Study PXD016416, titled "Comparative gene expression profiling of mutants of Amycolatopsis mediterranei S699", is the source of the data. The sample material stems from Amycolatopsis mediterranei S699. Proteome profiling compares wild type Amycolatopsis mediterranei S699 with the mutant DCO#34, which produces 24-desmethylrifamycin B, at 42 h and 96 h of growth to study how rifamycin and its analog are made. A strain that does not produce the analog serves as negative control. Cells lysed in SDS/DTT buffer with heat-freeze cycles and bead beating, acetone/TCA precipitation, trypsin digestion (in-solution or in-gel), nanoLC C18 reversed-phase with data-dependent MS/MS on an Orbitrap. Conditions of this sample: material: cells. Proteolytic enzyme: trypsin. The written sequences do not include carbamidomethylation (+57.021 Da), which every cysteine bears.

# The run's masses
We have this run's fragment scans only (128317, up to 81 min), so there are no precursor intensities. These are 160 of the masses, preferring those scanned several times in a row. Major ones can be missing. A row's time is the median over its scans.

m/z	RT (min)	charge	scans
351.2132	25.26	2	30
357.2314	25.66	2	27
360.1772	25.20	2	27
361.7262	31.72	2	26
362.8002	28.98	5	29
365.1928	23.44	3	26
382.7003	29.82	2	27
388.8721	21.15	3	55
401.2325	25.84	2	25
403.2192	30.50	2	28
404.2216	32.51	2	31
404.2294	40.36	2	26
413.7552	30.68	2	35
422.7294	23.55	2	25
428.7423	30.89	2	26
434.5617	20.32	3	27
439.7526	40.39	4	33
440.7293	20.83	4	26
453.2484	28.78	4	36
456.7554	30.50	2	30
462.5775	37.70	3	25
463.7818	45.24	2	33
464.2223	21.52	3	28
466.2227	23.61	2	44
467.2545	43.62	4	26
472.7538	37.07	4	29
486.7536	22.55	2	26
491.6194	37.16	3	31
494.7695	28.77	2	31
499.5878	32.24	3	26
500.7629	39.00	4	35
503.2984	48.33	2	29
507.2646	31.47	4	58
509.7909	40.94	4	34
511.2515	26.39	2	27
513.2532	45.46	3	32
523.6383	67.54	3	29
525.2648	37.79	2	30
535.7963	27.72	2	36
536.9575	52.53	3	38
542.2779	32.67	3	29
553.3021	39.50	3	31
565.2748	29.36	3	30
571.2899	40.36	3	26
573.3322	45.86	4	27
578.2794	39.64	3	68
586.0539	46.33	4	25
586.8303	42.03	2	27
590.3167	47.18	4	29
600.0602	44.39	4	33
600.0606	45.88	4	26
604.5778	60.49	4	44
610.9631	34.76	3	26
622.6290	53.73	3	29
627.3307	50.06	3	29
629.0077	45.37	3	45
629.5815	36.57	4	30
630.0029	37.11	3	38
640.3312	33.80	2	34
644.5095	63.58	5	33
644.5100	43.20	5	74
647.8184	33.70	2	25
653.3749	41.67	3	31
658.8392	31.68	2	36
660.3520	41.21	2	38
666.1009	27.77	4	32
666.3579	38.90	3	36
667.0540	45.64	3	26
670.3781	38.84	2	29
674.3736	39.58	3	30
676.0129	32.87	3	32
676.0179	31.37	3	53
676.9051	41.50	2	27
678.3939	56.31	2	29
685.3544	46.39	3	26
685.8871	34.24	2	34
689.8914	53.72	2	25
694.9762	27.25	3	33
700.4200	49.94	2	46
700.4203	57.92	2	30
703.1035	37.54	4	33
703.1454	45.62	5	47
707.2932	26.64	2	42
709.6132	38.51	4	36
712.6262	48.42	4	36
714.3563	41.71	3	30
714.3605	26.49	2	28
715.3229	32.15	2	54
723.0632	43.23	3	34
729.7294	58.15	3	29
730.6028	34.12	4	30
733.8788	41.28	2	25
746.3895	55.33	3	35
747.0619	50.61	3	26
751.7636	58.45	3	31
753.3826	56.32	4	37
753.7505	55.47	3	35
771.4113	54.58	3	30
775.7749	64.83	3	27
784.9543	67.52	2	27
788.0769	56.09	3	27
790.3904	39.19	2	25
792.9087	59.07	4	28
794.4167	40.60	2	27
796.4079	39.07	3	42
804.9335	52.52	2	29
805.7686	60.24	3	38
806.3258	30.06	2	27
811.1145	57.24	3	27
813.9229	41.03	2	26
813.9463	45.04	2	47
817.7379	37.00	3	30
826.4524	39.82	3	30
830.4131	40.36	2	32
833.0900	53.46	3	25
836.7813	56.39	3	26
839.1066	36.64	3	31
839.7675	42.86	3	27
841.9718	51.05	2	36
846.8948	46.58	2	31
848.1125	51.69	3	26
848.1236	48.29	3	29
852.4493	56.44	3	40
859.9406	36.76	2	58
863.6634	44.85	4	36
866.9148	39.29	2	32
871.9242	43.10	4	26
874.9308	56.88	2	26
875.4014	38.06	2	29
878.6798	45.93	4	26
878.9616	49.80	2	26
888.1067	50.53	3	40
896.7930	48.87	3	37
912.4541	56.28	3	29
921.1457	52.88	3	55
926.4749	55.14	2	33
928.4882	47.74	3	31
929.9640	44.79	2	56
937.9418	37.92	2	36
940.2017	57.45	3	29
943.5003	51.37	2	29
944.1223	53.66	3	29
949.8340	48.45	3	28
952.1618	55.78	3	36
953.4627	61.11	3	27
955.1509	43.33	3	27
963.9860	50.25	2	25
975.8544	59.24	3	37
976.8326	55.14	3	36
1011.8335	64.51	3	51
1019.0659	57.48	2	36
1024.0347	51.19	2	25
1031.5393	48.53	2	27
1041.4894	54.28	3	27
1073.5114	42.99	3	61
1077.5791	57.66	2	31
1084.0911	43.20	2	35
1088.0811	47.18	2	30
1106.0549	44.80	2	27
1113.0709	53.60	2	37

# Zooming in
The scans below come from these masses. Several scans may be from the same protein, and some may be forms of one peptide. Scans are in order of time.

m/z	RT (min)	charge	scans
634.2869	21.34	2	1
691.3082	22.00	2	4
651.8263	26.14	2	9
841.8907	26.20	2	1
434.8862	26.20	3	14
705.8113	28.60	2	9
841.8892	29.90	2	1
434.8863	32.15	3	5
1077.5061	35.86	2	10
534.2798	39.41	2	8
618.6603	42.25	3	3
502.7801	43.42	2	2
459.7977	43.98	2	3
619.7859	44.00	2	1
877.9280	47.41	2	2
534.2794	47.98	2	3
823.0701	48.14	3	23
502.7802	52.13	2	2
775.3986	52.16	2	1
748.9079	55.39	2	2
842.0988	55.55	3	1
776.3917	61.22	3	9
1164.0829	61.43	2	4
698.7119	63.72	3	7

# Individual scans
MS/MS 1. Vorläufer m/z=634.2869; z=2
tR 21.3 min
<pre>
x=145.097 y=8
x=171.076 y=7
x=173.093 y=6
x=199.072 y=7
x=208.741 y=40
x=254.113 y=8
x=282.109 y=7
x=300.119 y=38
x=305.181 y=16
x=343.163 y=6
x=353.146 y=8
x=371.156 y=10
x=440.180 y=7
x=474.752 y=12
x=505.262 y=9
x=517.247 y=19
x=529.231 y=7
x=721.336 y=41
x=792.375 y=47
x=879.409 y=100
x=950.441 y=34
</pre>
Candidates:
- ESTASASEAESAK (confidence 99%)
Ion assignments:
ion	m/z
int TA-CO	145.097
int TA	173.093
b2-H2O	199.072
b3-H2O	300.119
y3	305.181
b4-H2O	371.156
y5	505.262
y11-H2O^2	517.247
b6-H2O	529.231
y7	721.336
y8	792.375
y9	879.409
y10	950.441

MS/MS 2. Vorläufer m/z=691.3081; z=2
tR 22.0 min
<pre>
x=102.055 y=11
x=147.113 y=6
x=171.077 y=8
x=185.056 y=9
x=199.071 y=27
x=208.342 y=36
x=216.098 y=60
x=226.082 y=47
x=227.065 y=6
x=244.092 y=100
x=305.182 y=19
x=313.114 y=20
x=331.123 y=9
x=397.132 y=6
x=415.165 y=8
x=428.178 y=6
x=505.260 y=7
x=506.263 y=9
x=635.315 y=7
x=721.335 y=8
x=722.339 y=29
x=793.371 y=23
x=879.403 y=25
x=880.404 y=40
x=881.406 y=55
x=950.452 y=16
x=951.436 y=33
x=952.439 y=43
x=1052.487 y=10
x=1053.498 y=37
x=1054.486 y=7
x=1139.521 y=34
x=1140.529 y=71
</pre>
Relative to scan 1, this peptide measures about 114.04 Da heavier. The peaks in common include scan 1's y3, y5, y7 and y9.
Candidates:
- NESTASASEAESAK (confidence 99%)
Ion assignments:
ion	m/z
Imm-E	102.055
y1	147.113
a2	216.098
b2-H2O	226.082
b2-NH3	227.065
b2	244.092
y3	305.182
b3-H2O	313.114
b3	331.123
y5	505.260
y7	721.335
y9	879.403

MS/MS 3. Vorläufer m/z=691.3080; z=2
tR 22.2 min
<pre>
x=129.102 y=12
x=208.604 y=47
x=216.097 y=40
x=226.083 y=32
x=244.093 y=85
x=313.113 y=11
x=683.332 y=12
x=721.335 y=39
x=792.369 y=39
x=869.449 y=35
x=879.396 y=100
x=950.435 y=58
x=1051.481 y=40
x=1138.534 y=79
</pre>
Same precursor as scan 2 and at about the same time. Recurring here: that scan's b2, y7 and y9.
Candidates:
- NESTASASEAESAK (confidence 90%)
Ion assignments:
ion	m/z
y1-H2O	129.102
a2	216.097
b2-H2O	226.083
b2	244.093
b3-H2O	313.113
y7	721.335
y8	792.369
y9	879.396
y10	950.435
y11	1051.481
y12	1138.534

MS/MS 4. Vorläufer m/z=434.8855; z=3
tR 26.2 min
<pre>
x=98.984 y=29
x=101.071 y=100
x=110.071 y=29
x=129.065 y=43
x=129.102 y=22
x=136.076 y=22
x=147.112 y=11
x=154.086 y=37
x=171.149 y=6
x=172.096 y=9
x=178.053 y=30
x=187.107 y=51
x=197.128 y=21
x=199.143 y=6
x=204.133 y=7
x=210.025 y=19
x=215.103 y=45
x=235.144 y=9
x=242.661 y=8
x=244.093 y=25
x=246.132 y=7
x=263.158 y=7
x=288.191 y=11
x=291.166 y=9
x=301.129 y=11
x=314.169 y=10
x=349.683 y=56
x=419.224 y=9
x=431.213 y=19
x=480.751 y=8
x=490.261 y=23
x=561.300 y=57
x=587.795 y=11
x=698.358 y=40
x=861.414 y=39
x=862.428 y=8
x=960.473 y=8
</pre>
Candidates:
- GADVVYHAAGASGK (confidence 99%)
Ion assignments:
ion	m/z
a2	101.071
Imm-H	110.071
b2	129.065
y1-H2O	129.102
Imm-Y	136.076
y1	147.112
int VV-CO	171.149
y2-NH3	187.107
int VV	199.143
y2	204.133
int DV	215.103
b3	244.093
y3	291.166
int YH	301.129
int DVV	314.169
y8^2	349.683
y5	419.224
y9^2	431.213
y10^2	480.751
y6	490.261
y7	561.300
y12^2	587.795
y8	698.358
y9	861.414

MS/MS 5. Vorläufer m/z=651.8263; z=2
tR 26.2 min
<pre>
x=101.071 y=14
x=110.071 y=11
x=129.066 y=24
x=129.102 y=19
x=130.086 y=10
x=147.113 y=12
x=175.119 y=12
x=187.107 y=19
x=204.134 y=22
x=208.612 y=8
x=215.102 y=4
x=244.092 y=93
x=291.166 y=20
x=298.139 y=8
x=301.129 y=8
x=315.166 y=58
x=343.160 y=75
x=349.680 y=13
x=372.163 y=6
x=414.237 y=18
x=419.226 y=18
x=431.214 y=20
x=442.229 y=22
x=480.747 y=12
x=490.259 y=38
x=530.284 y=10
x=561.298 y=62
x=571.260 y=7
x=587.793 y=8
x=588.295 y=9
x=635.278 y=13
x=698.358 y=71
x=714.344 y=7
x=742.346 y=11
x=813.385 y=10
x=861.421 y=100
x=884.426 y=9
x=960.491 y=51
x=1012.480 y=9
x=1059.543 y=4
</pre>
Same neutral mass as scan 4, at another charge and at about the same time. Shared peaks include that scan's y6, y7, y8, y8^2, y9, y9^2, y10^2 and y12^2.
Candidates:
- GADVVYHAAGASGK (confidence 99%)
Ion assignments:
ion	m/z
a2	101.071
Imm-H	110.071
b2	129.066
y1-H2O	129.102
y1-NH3	130.086
y1	147.113
y2-NH3	187.107
y2	204.134
int DV	215.102
b3	244.092
y3	291.166
int YH	301.129
a4	315.166
b4	343.160
y8^2	349.680
a5	414.237
y5	419.226
y9^2	431.214
b5	442.229
y10^2	480.747
y6	490.259
y11^2	530.284
y7	561.298
y12^2	587.793
y12^2 iso1	588.295
y8	698.358
b7	742.346
b8	813.385
y9	861.421
b9	884.426
y10	960.491
b11	1012.480

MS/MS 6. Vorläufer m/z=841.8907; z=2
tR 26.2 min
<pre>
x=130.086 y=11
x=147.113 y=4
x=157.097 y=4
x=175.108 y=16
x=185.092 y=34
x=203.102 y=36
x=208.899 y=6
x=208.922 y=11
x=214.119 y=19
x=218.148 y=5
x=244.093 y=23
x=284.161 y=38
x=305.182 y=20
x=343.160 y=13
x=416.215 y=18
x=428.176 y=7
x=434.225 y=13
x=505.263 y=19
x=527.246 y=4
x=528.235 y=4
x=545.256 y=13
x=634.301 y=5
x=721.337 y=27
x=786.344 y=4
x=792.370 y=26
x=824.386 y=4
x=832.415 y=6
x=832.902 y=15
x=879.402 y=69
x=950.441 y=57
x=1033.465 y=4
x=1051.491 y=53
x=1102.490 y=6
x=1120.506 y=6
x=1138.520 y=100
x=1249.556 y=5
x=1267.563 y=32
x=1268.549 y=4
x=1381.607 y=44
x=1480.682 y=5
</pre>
Compared with scan 2, the neutral mass is about 301.17 Da heavier. Recurring here: scan 2's y1, y3, y5, y7 and y9. Moved by the same mass: scan 2's b2 to 545.256 (b5 here).
Candidates:
- TTVNESTASASEAESAK (confidence 99%)
Ion assignments:
ion	m/z
y1-NH3	130.086
y1	147.113
a2	175.108
b2-H2O	185.092
b2	203.102
int VN	214.119
y2	218.148
int NE	244.093
b3-H2O	284.161
y3	305.182
int VNE	343.160
b4	416.215
y4	434.225
y5	505.263
b5-H2O	527.246
b5-NH3	528.235
b5	545.256
y6	634.301
y7	721.337
y8	792.370
y9	879.402
y10	950.441
y11	1051.491
y12-H2O	1120.506
y12	1138.520
b13	1249.556
y13	1267.563
y14	1381.607
y15	1480.682

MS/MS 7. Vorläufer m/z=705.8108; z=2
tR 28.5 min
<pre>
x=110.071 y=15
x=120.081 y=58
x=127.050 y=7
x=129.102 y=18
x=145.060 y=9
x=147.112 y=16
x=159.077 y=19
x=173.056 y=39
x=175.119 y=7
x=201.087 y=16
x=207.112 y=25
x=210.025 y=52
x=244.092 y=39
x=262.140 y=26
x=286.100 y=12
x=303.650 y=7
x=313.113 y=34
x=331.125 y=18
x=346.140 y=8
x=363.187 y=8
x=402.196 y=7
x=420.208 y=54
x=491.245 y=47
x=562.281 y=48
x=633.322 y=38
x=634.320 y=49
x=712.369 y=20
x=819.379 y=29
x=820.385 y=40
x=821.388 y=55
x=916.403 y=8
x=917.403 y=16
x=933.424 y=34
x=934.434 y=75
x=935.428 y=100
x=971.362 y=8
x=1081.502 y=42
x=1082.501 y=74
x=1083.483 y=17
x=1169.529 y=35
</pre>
Candidates:
- GDASFNDAAAAGTDK (confidence 99%)
Ion assignments:
ion	m/z
Imm-F	120.081
y1-H2O	129.102
a2	145.060
y1	147.112
int AS	159.077
b2	173.056
b3	244.092
y2	262.140
b4-H2O	313.113
b4	331.125
y3	363.187
y4-H2O	402.196
y4	420.208
y5	491.245
y6	562.281
y7	633.322
y9	819.379
y10-NH3	916.403
y10	933.424

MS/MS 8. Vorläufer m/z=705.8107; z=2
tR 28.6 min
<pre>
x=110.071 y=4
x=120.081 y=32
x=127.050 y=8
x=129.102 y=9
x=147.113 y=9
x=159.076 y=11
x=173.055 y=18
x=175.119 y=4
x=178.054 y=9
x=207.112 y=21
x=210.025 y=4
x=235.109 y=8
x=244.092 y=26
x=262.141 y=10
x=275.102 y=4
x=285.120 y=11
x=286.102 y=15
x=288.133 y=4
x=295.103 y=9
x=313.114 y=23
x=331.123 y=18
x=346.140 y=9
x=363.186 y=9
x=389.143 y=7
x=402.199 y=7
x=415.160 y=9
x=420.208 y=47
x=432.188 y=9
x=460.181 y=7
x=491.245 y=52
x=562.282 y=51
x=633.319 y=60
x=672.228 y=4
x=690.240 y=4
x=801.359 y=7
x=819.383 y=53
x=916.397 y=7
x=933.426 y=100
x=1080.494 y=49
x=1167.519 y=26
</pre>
The same precursor as scan 7 and at about the same time. The peaks in common include that scan's y2, y3, y4, y5, y6, y7, y9 and y10.
Candidates:
- GDASFNDAAAAGTDK (confidence 99%)
Ion assignments:
ion	m/z
Imm-F	120.081
y1-H2O	129.102
y1	147.113
int AS	159.076
b2	173.055
int SF-CO	207.112
int SF	235.109
b3	244.092
y2	262.141
b4-H2O	313.114
b4	331.123
y3	363.186
y4-H2O	402.199
y4	420.208
b5-H2O	460.181
y5	491.245
y6	562.282
y7	633.319
b7-NH3	690.240
y9	819.383
y10-NH3	916.397
y10	933.426
y11	1080.494
y12	1167.519

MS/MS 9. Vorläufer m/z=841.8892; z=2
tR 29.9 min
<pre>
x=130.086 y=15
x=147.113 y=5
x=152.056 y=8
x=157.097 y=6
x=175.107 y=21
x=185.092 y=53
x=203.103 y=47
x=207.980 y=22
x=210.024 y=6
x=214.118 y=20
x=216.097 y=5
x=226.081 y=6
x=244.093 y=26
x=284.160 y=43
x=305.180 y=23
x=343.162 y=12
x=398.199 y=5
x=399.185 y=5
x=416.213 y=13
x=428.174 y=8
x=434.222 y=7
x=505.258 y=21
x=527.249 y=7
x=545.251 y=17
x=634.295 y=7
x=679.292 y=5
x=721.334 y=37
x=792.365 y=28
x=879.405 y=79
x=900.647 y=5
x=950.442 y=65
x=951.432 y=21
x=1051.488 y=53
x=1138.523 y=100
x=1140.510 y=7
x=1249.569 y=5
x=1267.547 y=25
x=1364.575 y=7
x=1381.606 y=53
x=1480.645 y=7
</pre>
The same precursor as scan 6, but 4 min later. Shared peaks include scan 6's y7, y8, y9, y10, y11, y12, y13 and y14.
Candidates:
- TTVNESTASASEAESAK (confidence 99%)
Ion assignments:
ion	m/z
y1-NH3	130.086
y1	147.113
a2	175.107
b2-H2O	185.092
b2	203.103
int VN	214.118
int NE-CO	216.097
int NE-H2O	226.081
int NE	244.093
b3-H2O	284.160
y3	305.180
int VNE	343.162
b4-H2O	398.199
b4-NH3	399.185
b4	416.213
y4	434.222
y5	505.258
b5-H2O	527.249
b5	545.251
y6	634.295
y7	721.334
y8	792.365
y9	879.405
y10	950.442
y11	1051.488
y12	1138.523
b13	1249.569
y13	1267.547
y14-NH3	1364.575
y14	1381.606

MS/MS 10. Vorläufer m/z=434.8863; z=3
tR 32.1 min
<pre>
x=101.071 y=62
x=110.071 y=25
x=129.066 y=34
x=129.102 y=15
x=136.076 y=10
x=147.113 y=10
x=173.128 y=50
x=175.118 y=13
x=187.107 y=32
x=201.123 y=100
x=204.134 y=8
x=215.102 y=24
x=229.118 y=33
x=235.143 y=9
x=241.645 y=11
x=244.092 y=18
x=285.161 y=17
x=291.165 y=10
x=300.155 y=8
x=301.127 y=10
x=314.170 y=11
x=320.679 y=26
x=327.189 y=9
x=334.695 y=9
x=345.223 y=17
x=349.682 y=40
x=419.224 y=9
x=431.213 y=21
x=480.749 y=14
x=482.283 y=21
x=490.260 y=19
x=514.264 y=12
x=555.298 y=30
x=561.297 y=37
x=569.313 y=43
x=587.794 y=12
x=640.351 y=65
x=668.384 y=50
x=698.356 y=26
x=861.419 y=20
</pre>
The same neutral mass as scan 5, in a different charge state, but 6 min later. Recurring here: that scan's y6, y7, y8, y8^2, y9, y9^2, y10^2 and y12^2.
Candidates:
- GADVVYHAAGASGK (confidence 99%)
Ion assignments:
ion	m/z
a2	101.071
Imm-H	110.071
b2	129.066
y1-H2O	129.102
Imm-Y	136.076
y1	147.113
y2-NH3	187.107
y2	204.134
int DV	215.102
b3	244.092
y3	291.165
int YH	301.127
int DVV	314.170
y8^2	349.682
y5	419.224
y9^2	431.213
y10^2	480.749
y6	490.260
y7	561.297
y12^2	587.794
y8	698.356
y9	861.419

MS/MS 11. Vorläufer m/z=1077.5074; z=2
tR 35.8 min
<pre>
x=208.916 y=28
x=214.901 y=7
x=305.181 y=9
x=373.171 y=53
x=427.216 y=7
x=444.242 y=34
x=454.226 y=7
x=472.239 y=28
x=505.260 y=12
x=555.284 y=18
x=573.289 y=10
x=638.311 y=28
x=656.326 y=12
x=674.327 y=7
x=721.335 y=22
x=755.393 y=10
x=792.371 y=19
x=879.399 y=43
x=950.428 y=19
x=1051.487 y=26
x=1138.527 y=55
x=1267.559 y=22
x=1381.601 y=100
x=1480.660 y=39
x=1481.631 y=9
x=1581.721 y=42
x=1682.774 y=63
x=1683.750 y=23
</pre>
Against scan 6, this peptide measures about 471.23 Da heavier. The peaks in common include scan 6's y8, y9, y10, y11, y12, y13, y14 and y15. Shifted by that mass: scan 6's b2 to 674.327 (b7 here).
Candidates:
- SDLGVTTVNESTASASEAESAK (confidence 99%)
Ion assignments:
ion	m/z
y3	305.181
b4	373.171
a5	444.242
b5-H2O	454.226
b5	472.239
y5	505.260
b6-H2O	555.284
b6	573.289
b7-H2O	656.326
b7	674.327
y7	721.335
b8-H2O	755.393
y8	792.371
y9	879.399
y10	950.428
y11	1051.487
y12	1138.527
y13	1267.559
y14	1381.601
y15	1480.660
y16	1581.721
y17	1682.774

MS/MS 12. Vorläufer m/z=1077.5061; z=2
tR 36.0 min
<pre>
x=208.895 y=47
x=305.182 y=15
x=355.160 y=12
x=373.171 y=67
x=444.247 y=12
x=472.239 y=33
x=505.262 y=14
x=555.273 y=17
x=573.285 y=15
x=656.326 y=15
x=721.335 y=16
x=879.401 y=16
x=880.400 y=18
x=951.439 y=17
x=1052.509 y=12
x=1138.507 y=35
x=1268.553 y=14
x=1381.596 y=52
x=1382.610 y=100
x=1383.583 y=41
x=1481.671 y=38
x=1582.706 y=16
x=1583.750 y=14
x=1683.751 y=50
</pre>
Same precursor as scan 11 and at about the same time. Recurring here: scan 11's b5, b6, y3, y5, y7, y9, y12 and y14.
Candidates:
- SDLGVTTVNESTASASEAESAK (confidence 90%)
Ion assignments:
ion	m/z
y3	305.182
b4-H2O	355.160
b4	373.171
a5	444.247
b5	472.239
y5	505.262
b6-H2O	555.273
b6	573.285
b7-H2O	656.326
y7	721.335
y9	879.401
y9 iso1	880.400
y12	1138.507
y14	1381.596

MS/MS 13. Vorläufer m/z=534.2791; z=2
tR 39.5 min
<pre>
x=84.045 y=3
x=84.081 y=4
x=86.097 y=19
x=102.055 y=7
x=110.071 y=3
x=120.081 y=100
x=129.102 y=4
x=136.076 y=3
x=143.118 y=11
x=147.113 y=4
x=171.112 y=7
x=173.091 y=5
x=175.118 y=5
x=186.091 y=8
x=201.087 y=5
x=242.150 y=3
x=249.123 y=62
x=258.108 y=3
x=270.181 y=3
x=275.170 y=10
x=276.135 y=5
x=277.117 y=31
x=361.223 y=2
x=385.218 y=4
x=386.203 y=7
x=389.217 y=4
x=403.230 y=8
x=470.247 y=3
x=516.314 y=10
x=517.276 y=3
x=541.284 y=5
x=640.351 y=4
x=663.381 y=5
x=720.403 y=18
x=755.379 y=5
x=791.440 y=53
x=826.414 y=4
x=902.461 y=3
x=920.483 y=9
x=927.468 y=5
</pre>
Candidates:
- FEAGFLQGAK (confidence 99%)
Ion assignments:
ion	m/z
Imm-E-H2O	84.045
Imm-K-NH3	84.081
Imm-L/I	86.097
Imm-E	102.055
Imm-F	120.081
y1-H2O	129.102
y1	147.113
int EA-CO	173.091
int EA	201.087
int LQ	242.150
a2	249.123
int EAG	258.108
y3	275.170
int AGF	276.135
b2	277.117
y4-H2O	385.218
y4-NH3	386.203
int FLQ	389.217
y4	403.230
y5	516.314
y6	663.381
y7	720.403
y8	791.440
y9	920.483

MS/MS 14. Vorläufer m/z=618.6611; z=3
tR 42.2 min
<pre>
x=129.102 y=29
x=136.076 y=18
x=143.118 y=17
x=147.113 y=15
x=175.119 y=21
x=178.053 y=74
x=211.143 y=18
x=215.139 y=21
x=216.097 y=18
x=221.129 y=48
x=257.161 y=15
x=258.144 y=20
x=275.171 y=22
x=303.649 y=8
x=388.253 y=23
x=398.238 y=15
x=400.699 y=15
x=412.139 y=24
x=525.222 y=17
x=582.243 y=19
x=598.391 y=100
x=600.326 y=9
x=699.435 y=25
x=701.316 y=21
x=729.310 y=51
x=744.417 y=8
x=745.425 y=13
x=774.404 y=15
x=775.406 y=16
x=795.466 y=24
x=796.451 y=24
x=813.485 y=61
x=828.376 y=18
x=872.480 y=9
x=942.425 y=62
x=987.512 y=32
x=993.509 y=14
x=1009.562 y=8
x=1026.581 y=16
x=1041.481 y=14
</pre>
Candidates:
- NCHIGFVGGVNTPLIQK (confidence 99%)
Ion assignments:
ion	m/z
y1-H2O	129.102
y1	147.113
int PL	211.143
int NT	216.097
y2-H2O	257.161
y2-NH3	258.144
y2	275.171
y3	388.253
y7-H2O^2	398.238
b3	412.139
b4	525.222
b5	582.243
y5	598.391
y6	699.435
a6	701.316
b6	729.310
y7-H2O	795.466
y7-NH3	796.451
y7	813.485
b7	828.376
b9	942.425
y10-NH3	1009.562
y10	1026.581
b10	1041.481

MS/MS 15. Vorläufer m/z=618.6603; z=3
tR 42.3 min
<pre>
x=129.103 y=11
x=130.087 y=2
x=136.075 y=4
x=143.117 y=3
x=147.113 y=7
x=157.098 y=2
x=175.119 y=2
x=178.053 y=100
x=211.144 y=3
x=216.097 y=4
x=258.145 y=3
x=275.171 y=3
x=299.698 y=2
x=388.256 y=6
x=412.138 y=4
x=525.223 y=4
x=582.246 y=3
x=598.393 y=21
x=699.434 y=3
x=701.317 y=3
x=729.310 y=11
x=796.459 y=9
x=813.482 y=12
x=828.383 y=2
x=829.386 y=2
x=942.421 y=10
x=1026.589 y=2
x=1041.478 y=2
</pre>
Same precursor as scan 14 and at about the same time. Shared peaks include that scan's b10, y1, y2, y3, y5, y6, y7 and y10.
Candidates:
- NCHIGFVGGVNTPLIQK (confidence 99%)
Ion assignments:
ion	m/z
y1-H2O	129.103
y1-NH3	130.087
y1	147.113
int VG	157.098
int PL	211.144
int NT	216.097
y2-NH3	258.145
y2	275.171
y5^2	299.698
y3	388.256
b3	412.138
b4	525.223
b5	582.246
y5	598.393
y6	699.434
a6	701.317
b6	729.310
y7-NH3	796.459
y7	813.482
b7	828.383
b7 iso1	829.386
b9	942.421
y10	1026.589
b10	1041.478

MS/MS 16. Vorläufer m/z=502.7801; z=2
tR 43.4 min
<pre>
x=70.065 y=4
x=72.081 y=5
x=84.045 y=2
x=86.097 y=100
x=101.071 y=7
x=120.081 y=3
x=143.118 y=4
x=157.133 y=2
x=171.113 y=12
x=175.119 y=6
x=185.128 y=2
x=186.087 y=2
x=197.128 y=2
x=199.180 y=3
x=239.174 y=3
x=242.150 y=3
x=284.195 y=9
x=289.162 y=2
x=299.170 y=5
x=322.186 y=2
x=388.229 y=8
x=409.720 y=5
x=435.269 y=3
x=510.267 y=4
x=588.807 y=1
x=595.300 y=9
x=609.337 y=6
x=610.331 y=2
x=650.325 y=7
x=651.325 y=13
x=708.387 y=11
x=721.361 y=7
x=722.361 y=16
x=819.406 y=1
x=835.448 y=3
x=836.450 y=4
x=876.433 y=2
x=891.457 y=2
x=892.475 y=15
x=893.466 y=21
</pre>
Candidates:
- IGLAFDVGGR (confidence 99%)
Ion assignments:
ion	m/z
Imm-V	72.081
Imm-L/I	86.097
Imm-F	120.081
a2	143.118
int LA-CO	157.133
b2	171.113
y1	175.119
int LA	185.128
int GLA	242.150
b3	284.195
y3	289.162
y4	388.229
y6	650.325
y7	721.361
y9	891.457

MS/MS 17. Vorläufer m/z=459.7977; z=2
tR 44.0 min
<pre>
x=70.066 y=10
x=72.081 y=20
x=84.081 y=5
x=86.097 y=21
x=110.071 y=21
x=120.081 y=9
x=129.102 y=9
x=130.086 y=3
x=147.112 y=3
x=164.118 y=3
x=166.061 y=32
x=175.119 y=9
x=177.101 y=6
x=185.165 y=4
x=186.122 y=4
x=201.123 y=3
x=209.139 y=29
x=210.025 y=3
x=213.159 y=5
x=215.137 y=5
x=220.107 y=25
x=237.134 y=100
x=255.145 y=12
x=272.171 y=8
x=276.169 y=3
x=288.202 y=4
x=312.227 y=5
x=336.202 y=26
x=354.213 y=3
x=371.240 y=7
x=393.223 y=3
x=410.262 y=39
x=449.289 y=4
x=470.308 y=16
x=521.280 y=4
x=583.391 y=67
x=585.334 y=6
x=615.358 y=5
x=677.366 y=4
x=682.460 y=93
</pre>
Candidates:
- VHVLVVPR (confidence 99%)
Ion assignments:
ion	m/z
Imm-P	70.066
Imm-V	72.081
Imm-L/I	86.097
Imm-H	110.071
y1	175.119
int VL-CO	185.165
a2	209.139
int VL	213.159
b2	237.134
y2-NH3	255.145
y2	272.171
int VLV	312.227
b3	336.202
y3-NH3	354.213
y3	371.240
y7^2	410.262
b4	449.289
y4	470.308
y5	583.391
y6	682.460

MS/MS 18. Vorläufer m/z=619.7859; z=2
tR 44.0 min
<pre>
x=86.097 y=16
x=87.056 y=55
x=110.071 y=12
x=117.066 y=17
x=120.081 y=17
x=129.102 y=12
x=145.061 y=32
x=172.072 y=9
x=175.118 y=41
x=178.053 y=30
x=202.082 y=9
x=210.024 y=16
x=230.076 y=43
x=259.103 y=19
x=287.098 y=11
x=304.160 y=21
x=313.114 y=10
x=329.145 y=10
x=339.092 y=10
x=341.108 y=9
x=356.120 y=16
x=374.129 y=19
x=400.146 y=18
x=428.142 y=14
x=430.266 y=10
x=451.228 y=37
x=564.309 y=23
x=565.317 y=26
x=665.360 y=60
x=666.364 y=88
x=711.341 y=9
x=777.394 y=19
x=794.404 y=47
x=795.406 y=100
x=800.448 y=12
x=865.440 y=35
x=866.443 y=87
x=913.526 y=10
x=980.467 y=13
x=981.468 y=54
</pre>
Candidates:
- SGNDAETLFER (confidence 99%)
Ion assignments:
ion	m/z
Imm-L/I	86.097
Imm-N	87.056
a2	117.066
Imm-F	120.081
b2	145.061
y1	175.118
b3	259.103
int GND	287.098
y2	304.160
b4-H2O	356.120
b4	374.129
b5-NH3	428.142
y3	451.228
y4	564.309
y5	665.360
y6	794.404
y7	865.440
y8	980.467

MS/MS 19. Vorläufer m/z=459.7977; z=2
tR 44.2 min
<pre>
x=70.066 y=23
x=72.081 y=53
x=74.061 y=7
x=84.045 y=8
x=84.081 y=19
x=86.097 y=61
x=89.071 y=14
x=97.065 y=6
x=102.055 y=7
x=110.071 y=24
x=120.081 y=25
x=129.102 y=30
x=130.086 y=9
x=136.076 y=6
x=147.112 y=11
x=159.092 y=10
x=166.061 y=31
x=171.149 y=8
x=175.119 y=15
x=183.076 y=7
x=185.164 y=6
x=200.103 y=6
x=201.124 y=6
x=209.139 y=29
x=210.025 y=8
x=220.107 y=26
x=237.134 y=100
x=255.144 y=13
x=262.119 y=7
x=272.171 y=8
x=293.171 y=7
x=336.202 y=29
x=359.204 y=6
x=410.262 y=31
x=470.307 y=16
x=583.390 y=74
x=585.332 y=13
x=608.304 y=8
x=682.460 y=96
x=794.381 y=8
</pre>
The same precursor as scan 17 and at about the same time. Shared peaks include that scan's b2, b3, y1, y2, y4, y5, y6 and y7^2.
Candidates:
- VHVLVVPR (confidence 99%)
Ion assignments:
ion	m/z
Imm-P	70.066
Imm-V	72.081
Imm-L/I	86.097
Imm-H	110.071
y1	175.119
a2	209.139
b2	237.134
y2-NH3	255.144
y2	272.171
b3	336.202
y7^2	410.262
y4	470.307
y5	583.390
y6	682.460

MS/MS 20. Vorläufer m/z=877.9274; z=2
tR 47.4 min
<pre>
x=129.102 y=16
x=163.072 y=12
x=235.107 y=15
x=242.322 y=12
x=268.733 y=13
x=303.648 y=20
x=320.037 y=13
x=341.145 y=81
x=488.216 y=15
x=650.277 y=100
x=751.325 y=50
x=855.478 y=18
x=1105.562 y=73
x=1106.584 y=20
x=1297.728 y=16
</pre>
Candidates:
- IKIEDEYLTPAGDFSG (confidence 60%)
Ion assignments:
ion	m/z
y2	163.072
int FS	235.107
int PAGD	341.145
int PAGDF	488.216
y7	650.277
y8	751.325
b9	1105.562

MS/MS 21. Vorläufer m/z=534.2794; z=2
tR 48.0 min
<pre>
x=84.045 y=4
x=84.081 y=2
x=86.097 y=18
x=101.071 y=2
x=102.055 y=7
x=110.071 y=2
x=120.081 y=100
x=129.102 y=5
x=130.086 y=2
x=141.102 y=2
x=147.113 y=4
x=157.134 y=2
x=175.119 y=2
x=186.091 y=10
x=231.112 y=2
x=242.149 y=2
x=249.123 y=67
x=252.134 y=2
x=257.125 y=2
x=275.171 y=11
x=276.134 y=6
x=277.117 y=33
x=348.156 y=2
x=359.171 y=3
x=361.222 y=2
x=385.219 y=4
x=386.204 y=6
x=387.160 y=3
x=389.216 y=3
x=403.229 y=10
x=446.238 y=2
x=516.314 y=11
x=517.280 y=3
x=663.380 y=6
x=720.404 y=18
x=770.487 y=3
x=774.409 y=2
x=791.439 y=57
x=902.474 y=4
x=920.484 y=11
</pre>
The same precursor as scan 13, but 8 min later. Recurring here: that scan's y1, y3, y4, y5, y6, y7, y8 and y9.
Candidates:
- FEAGFLQGAK (confidence 99%)
Ion assignments:
ion	m/z
Imm-E-H2O	84.045
Imm-K-NH3	84.081
Imm-L/I	86.097
Imm-Q	101.071
Imm-E	102.055
Imm-F	120.081
y1-H2O	129.102
y1-NH3	130.086
y1	147.113
int LQ	242.149
a2	249.123
int QGA	257.125
y3	275.171
int AGF	276.134
b2	277.117
b3	348.156
y4-H2O	385.219
y4-NH3	386.204
int FLQ	389.216
y4	403.229
int GFLQ	446.238
y5	516.314
y6	663.380
y7	720.404
y8-NH3	774.409
y8	791.439
y9-H2O	902.474
y9	920.484

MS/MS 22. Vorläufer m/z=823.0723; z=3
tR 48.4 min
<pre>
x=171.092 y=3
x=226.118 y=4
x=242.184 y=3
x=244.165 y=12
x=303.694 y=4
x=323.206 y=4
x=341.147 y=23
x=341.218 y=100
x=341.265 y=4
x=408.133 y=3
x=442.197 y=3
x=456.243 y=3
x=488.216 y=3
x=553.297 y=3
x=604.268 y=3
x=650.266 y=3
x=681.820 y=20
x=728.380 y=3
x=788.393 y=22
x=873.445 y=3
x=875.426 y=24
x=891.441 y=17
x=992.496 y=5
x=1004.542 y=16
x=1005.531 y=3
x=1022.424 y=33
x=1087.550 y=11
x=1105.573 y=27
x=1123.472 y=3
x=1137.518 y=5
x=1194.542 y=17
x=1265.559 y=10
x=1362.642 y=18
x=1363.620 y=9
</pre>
Candidates:
- IKIEDEYLTPAGDFSGFQDPPK (confidence 99%)
Ion assignments:
ion	m/z
int PAG	226.118
b2	242.184
y2	244.165
y3-H2O	323.206
int QDP	341.147
y3	341.218
y4	456.243
int FQDP	488.216
b9^2	553.297
y13^2	681.820
b6	728.380
y7	788.393
b7-H2O	873.445
y8	875.426
b7	891.441
b8	1004.542
b9-H2O	1087.550
b9	1105.573
y10	1137.518
y11	1194.542
y12	1265.559
y13	1362.642

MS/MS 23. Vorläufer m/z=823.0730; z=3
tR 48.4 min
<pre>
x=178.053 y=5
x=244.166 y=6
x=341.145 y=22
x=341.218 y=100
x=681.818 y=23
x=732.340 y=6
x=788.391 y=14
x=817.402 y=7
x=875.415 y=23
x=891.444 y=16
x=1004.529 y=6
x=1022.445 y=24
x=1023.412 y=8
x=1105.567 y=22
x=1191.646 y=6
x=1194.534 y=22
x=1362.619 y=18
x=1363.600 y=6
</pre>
Same precursor as scan 22 and at about the same time. Shared peaks include that scan's b9, y2, y3, y7, y8, y11, y13 and y13^2.
Candidates:
- IKIEDEYLTPAGDFSGFQDPPK (confidence 90%)
Ion assignments:
ion	m/z
y2	244.166
int QDP	341.145
y3	341.218
y13^2	681.818
y14^2	732.340
y7	788.391
precursor-NH3^3	817.402
y8	875.415
b7	891.444
b8	1004.529
b9	1105.567
y11	1194.534
y13	1362.619

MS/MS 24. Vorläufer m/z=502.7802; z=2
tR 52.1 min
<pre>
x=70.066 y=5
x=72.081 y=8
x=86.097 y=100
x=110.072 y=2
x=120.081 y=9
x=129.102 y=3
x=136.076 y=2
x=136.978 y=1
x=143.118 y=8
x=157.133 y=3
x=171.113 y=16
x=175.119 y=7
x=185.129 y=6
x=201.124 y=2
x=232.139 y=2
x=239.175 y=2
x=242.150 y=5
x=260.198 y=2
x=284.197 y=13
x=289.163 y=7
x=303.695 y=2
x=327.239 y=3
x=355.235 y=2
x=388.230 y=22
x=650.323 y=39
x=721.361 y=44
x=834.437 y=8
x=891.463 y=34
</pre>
The same precursor as scan 16, but 9 min later. The peaks in common include that scan's b2, b3, y1, y3, y4, y6, y7 and y9.
Candidates:
- IGLAFDVGGR (confidence 99%)
Ion assignments:
ion	m/z
Imm-V	72.081
Imm-L/I	86.097
Imm-F	120.081
a2	143.118
int LA-CO	157.133
b2	171.113
y1	175.119
int LA	185.129
y2	232.139
int GLA	242.150
b3	284.197
y3	289.163
a4	327.239
b4	355.235
y4	388.230
y6	650.323
y7	721.361
y8	834.437
y9	891.463

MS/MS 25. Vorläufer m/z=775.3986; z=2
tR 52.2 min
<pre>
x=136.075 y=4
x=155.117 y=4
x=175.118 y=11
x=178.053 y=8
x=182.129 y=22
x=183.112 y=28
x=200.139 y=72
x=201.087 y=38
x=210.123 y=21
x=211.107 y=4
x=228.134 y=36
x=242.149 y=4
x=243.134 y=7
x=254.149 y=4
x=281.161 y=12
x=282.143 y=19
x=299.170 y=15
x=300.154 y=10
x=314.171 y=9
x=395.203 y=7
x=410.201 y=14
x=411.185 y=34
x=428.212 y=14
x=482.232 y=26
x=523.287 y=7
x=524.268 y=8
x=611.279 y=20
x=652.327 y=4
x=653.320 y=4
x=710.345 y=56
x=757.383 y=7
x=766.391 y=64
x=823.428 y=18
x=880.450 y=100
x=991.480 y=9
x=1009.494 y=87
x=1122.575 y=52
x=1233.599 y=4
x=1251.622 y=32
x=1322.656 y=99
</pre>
Candidates:
- QVAELEGIVESGYR (confidence 99%)
Ion assignments:
ion	m/z
Imm-Y	136.075
y1	175.118
a2	200.139
int AE	201.087
b2-H2O	210.123
b2-NH3	211.107
b2	228.134
int EL	243.134
b3-H2O	281.161
b3-NH3	282.143
b3	299.170
int VAE	300.154
int AEL	314.171
y3	395.203
b4-H2O	410.201
b4-NH3	411.185
b4	428.212
y4	482.232
b5-H2O	523.287
b5-NH3	524.268
y5	611.279
b6-H2O	652.327
y6	710.345
precursor-H2O^2	766.391
y7	823.428
y8	880.450
y9-H2O	991.480
y9	1009.494
y10	1122.575
y11-H2O	1233.599
y11	1251.622
y12	1322.656

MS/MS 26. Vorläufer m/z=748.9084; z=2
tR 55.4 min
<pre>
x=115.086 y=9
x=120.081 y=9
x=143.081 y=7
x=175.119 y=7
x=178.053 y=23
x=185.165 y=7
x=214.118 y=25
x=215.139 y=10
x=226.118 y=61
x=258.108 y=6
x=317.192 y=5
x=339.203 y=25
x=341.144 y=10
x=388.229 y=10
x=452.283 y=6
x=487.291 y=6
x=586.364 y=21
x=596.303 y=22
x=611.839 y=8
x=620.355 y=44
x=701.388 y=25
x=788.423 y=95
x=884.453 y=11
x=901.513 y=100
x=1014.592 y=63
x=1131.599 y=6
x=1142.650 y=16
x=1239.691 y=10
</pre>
Candidates:
- AADPQLLSDVVAAAR (confidence 99%)
Ion assignments:
ion	m/z
a2	115.086
b2	143.081
y1	175.119
int AAA	214.118
int PQ	226.118
b3	258.108
y3	317.192
int PQL	339.203
int DPQ	341.144
y4	388.229
int PQLL	452.283
y6	586.364
b6	596.303
y12-NH3^2	611.839
y12^2	620.355
y7	701.388
y8	788.423
y9	901.513
y10	1014.592
y11	1142.650
y12	1239.691

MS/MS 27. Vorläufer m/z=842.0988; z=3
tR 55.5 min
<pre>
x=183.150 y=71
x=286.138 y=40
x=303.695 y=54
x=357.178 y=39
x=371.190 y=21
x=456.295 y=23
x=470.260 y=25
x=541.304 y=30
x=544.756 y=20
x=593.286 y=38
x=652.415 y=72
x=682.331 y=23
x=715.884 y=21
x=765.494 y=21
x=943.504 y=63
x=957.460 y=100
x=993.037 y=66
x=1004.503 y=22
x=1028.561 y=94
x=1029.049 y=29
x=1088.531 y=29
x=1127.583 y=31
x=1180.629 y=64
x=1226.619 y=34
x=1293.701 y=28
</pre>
Candidates:
- LEQM(+15.99)ASQGLNPIVAVGFAYADSVK (confidence 60%)
Ion assignments:
ion	m/z
b3	371.190
y6	682.331
y9	957.460
y11	1127.583
y12	1226.619
Further peaks fit a co-eluting peptide: ADVALAVGADVLHLGQDDIPVPLAR, charge 3, m/z 842.47; its peaks: b3 286.138, b5 470.260, y7 765.494, y11 1180.629, y12 1293.701

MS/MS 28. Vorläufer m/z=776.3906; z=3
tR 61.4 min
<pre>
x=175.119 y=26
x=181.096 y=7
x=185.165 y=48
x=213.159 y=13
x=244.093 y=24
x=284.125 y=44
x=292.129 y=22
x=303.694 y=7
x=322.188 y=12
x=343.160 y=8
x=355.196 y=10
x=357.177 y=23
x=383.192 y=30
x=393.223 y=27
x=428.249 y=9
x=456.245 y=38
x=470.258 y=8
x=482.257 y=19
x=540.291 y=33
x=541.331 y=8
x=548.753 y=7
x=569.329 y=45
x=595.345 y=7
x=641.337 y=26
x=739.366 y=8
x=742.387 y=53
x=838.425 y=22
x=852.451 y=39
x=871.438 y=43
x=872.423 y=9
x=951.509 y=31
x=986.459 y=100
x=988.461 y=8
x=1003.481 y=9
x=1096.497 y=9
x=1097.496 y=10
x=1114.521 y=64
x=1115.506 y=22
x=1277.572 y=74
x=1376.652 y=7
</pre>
Candidates:
- IVGGEIPADVVYQDETTFAFR (confidence 99%)
Ion assignments:
ion	m/z
y1	175.119
a2	185.165
b2	213.159
int QD	244.093
int PAD	284.125
int YQ	292.129
y2	322.188
int VGGE	343.160
int GGEI	357.177
int PADV	383.192
y3	393.223
a5	428.249
b5	456.245
int PADVV	482.257
y4	540.291
a6	541.331
y9-H2O^2	548.753
b6	569.329
y5	641.337
y6	742.387
b9	852.451
y7	871.438
b10	951.509
y8	986.459
y9-H2O	1096.497
y9-NH3	1097.496
y9	1114.521
y10	1277.572
y11	1376.652

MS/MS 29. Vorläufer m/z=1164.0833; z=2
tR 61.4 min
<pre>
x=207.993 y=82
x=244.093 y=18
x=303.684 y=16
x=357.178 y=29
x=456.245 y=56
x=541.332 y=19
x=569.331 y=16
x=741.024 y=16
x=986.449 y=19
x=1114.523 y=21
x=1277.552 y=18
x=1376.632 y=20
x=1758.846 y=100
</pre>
Same neutral mass as scan 28, in a different charge state and at about the same time. Recurring here: that scan's b5, b6, y8, y9 and y11.
Candidates:
- IVGGEIPADVVYQDETTFAFR (confidence 90%)
Ion assignments:
ion	m/z
int QD	244.093
int GGEI	357.178
b5	456.245
a6	541.332
b6	569.331
y8	986.449
y9	1114.523
y11	1376.632
y15	1758.846

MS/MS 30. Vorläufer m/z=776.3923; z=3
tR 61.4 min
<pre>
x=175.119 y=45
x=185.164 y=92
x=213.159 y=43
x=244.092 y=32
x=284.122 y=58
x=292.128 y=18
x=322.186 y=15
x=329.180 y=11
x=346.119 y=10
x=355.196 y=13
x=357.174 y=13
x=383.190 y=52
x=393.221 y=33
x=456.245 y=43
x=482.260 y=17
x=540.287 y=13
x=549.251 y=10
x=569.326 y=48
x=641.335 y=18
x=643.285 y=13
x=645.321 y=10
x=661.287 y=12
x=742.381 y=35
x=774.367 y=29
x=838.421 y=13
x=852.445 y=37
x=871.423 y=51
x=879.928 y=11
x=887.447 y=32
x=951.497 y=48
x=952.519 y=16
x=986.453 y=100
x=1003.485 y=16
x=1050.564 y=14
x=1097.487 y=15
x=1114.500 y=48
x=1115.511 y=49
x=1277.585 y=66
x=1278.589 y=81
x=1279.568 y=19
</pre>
Same neutral mass as scan 29, in a different charge state and at about the same time. The peaks in common include scan 29's b5, b6, y8 and y9.
Candidates:
- IVGGEIPADVVYQDETTFAFR (confidence 99%)
Ion assignments:
ion	m/z
y1	175.119
a2	185.164
b2	213.159
int QD	244.092
int PAD	284.122
int YQ	292.128
y2	322.186
int GGEI	357.174
int PADV	383.190
y3	393.221
b5	456.245
int PADVV	482.260
y4	540.287
y9-NH3^2	549.251
b6	569.326
y5	641.335
int PADVVY	645.321
y6	742.381
b9	852.445
y7	871.423
y15^2	879.928
b10	951.497
y8	986.453
b11	1050.564
y9-NH3	1097.487
y9	1114.500
y9 iso1	1115.511
y10	1277.585
y10 iso1	1278.589

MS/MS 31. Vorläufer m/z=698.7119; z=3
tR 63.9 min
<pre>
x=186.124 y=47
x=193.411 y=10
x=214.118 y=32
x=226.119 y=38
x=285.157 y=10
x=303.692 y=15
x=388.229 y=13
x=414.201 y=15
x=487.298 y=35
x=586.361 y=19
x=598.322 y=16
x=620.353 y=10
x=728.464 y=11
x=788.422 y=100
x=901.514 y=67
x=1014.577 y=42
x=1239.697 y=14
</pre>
Compared with scan 26, this peptide measures about 597.31 Da heavier. The peaks in common include that scan's y4, y6, y8, y9, y10, y12 and y12^2.
Candidates:
- NVAELAAADPQLLSDVVAAAR (confidence 99%)
Ion assignments:
ion	m/z
a2	186.124
b2	214.118
int PQ	226.119
b3	285.157
y4	388.229
b4	414.201
y5	487.298
y6	586.361
b6	598.322
y12^2	620.353
y8	788.422
y9	901.514
y10	1014.577
y12	1239.697

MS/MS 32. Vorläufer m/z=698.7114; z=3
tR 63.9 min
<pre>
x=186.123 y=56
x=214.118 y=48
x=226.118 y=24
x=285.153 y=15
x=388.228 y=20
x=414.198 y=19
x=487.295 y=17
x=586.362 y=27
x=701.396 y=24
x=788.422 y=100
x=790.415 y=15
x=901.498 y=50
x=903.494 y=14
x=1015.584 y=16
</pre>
The same precursor as scan 31 and at about the same time. The peaks in common include scan 31's b2, b3, b4, y4, y5, y6, y8 and y9.
Candidates:
- NVAELAAADPQLLSDVVAAAR (confidence 90%)
Ion assignments:
ion	m/z
a2	186.123
b2	214.118
int PQ	226.118
b3	285.153
y4	388.228
b4	414.198
y5	487.295
y6	586.362
y7	701.396
y8	788.422
y9	901.498

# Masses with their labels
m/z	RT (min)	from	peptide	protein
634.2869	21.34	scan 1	ESTASASEAESAK	ABC transporter substrate-binding protein (A0A9R0NRM1)
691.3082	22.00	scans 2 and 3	NESTASASEAESAK	ABC transporter substrate-binding protein (A0A9R0NRM1)
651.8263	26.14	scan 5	GADVVYHAAGASGK	ABC transporter substrate-binding protein (A0A9R0NRM1)
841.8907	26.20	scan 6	TTVNESTASASEAESAK	ABC transporter substrate-binding protein (A0A9R0NRM1)
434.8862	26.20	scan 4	GADVVYHAAGASGK	ABC transporter substrate-binding protein (A0A9R0NRM1)
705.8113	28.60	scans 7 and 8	GDASFNDAAAAGTDK	ABC transporter substrate-binding protein (A0A9R0NRM1)
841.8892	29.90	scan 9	TTVNESTASASEAESAK	ABC transporter substrate-binding protein (A0A9R0NRM1)
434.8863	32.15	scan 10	GADVVYHAAGASGK	ABC transporter substrate-binding protein (A0A9R0NRM1)
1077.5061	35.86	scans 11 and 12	SDLGVTTVNESTASASEAESAK	ABC transporter substrate-binding protein (A0A9R0NRM1)
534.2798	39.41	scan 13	FEAGFLQGAK	ABC transporter substrate-binding protein (A0A9R0NRM1)
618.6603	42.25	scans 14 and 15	NCHIGFVGGVNTPLIQK	ABC transporter substrate-binding protein (A0A9R0NRM1)
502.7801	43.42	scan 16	IGLAFDVGGR	ABC transporter substrate-binding protein (A0A9R0NRM1)
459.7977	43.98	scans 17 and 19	VHVLVVPR	Protein kinase C inhibitor (A0A9R0P2V7)
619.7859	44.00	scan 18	SGNDAETLFER	Protein kinase C inhibitor (A0A9R0P2V7)
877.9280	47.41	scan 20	IKIEDEYLTPAGDFSG (uncertain)	ABC transporter substrate-binding protein (A0A9R0NRM1), if the peptide is right
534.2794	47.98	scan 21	FEAGFLQGAK	ABC transporter substrate-binding protein (A0A9R0NRM1)
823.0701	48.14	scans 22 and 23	IKIEDEYLTPAGDFSGFQDPPK	ABC transporter substrate-binding protein (A0A9R0NRM1)
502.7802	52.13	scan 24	IGLAFDVGGR	ABC transporter substrate-binding protein (A0A9R0NRM1)
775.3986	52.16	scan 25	QVAELEGIVESGYR	Protein kinase C inhibitor (A0A9R0P2V7)
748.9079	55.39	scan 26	AADPQLLSDVVAAAR	Protein kinase C inhibitor (A0A9R0P2V7)
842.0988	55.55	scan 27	LEQM(+15.99)ASQGLNPIVAVGFAYADSVK (uncertain)	ABC transporter substrate-binding protein (A0A9R0NRM1), if the peptide is right
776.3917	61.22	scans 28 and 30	IVGGEIPADVVYQDETTFAFR	Protein kinase C inhibitor (A0A9R0P2V7)
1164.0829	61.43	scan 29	IVGGEIPADVVYQDETTFAFR	Protein kinase C inhibitor (A0A9R0P2V7)
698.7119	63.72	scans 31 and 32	NVAELAAADPQLLSDVVAAAR	Protein kinase C inhibitor (A0A9R0P2V7)

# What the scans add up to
- Scans 1, 2, 3, 4, 5, 6, 7, 8, 9, 10, 11, 12, 13, 14, 15, 16, 21, 22, 23 and 24: 10 peptides of ABC transporter substrate-binding protein (RAM_04365, A0A9R0NRM1). These scans cover residues 72-96, 99-120, 195-221, 227-248 and 260-273 of its 380 residues. Scans 20 and 27 may belong here too.
- Scans 17, 18, 19, 25, 26, 28, 29, 30, 31 and 32: 6 peptides of Protein kinase C inhibitor (RAM_34000, A0A9R0P2V7). These scans cover residues 2-33, 41-48 and 53-87 of its 122 residues.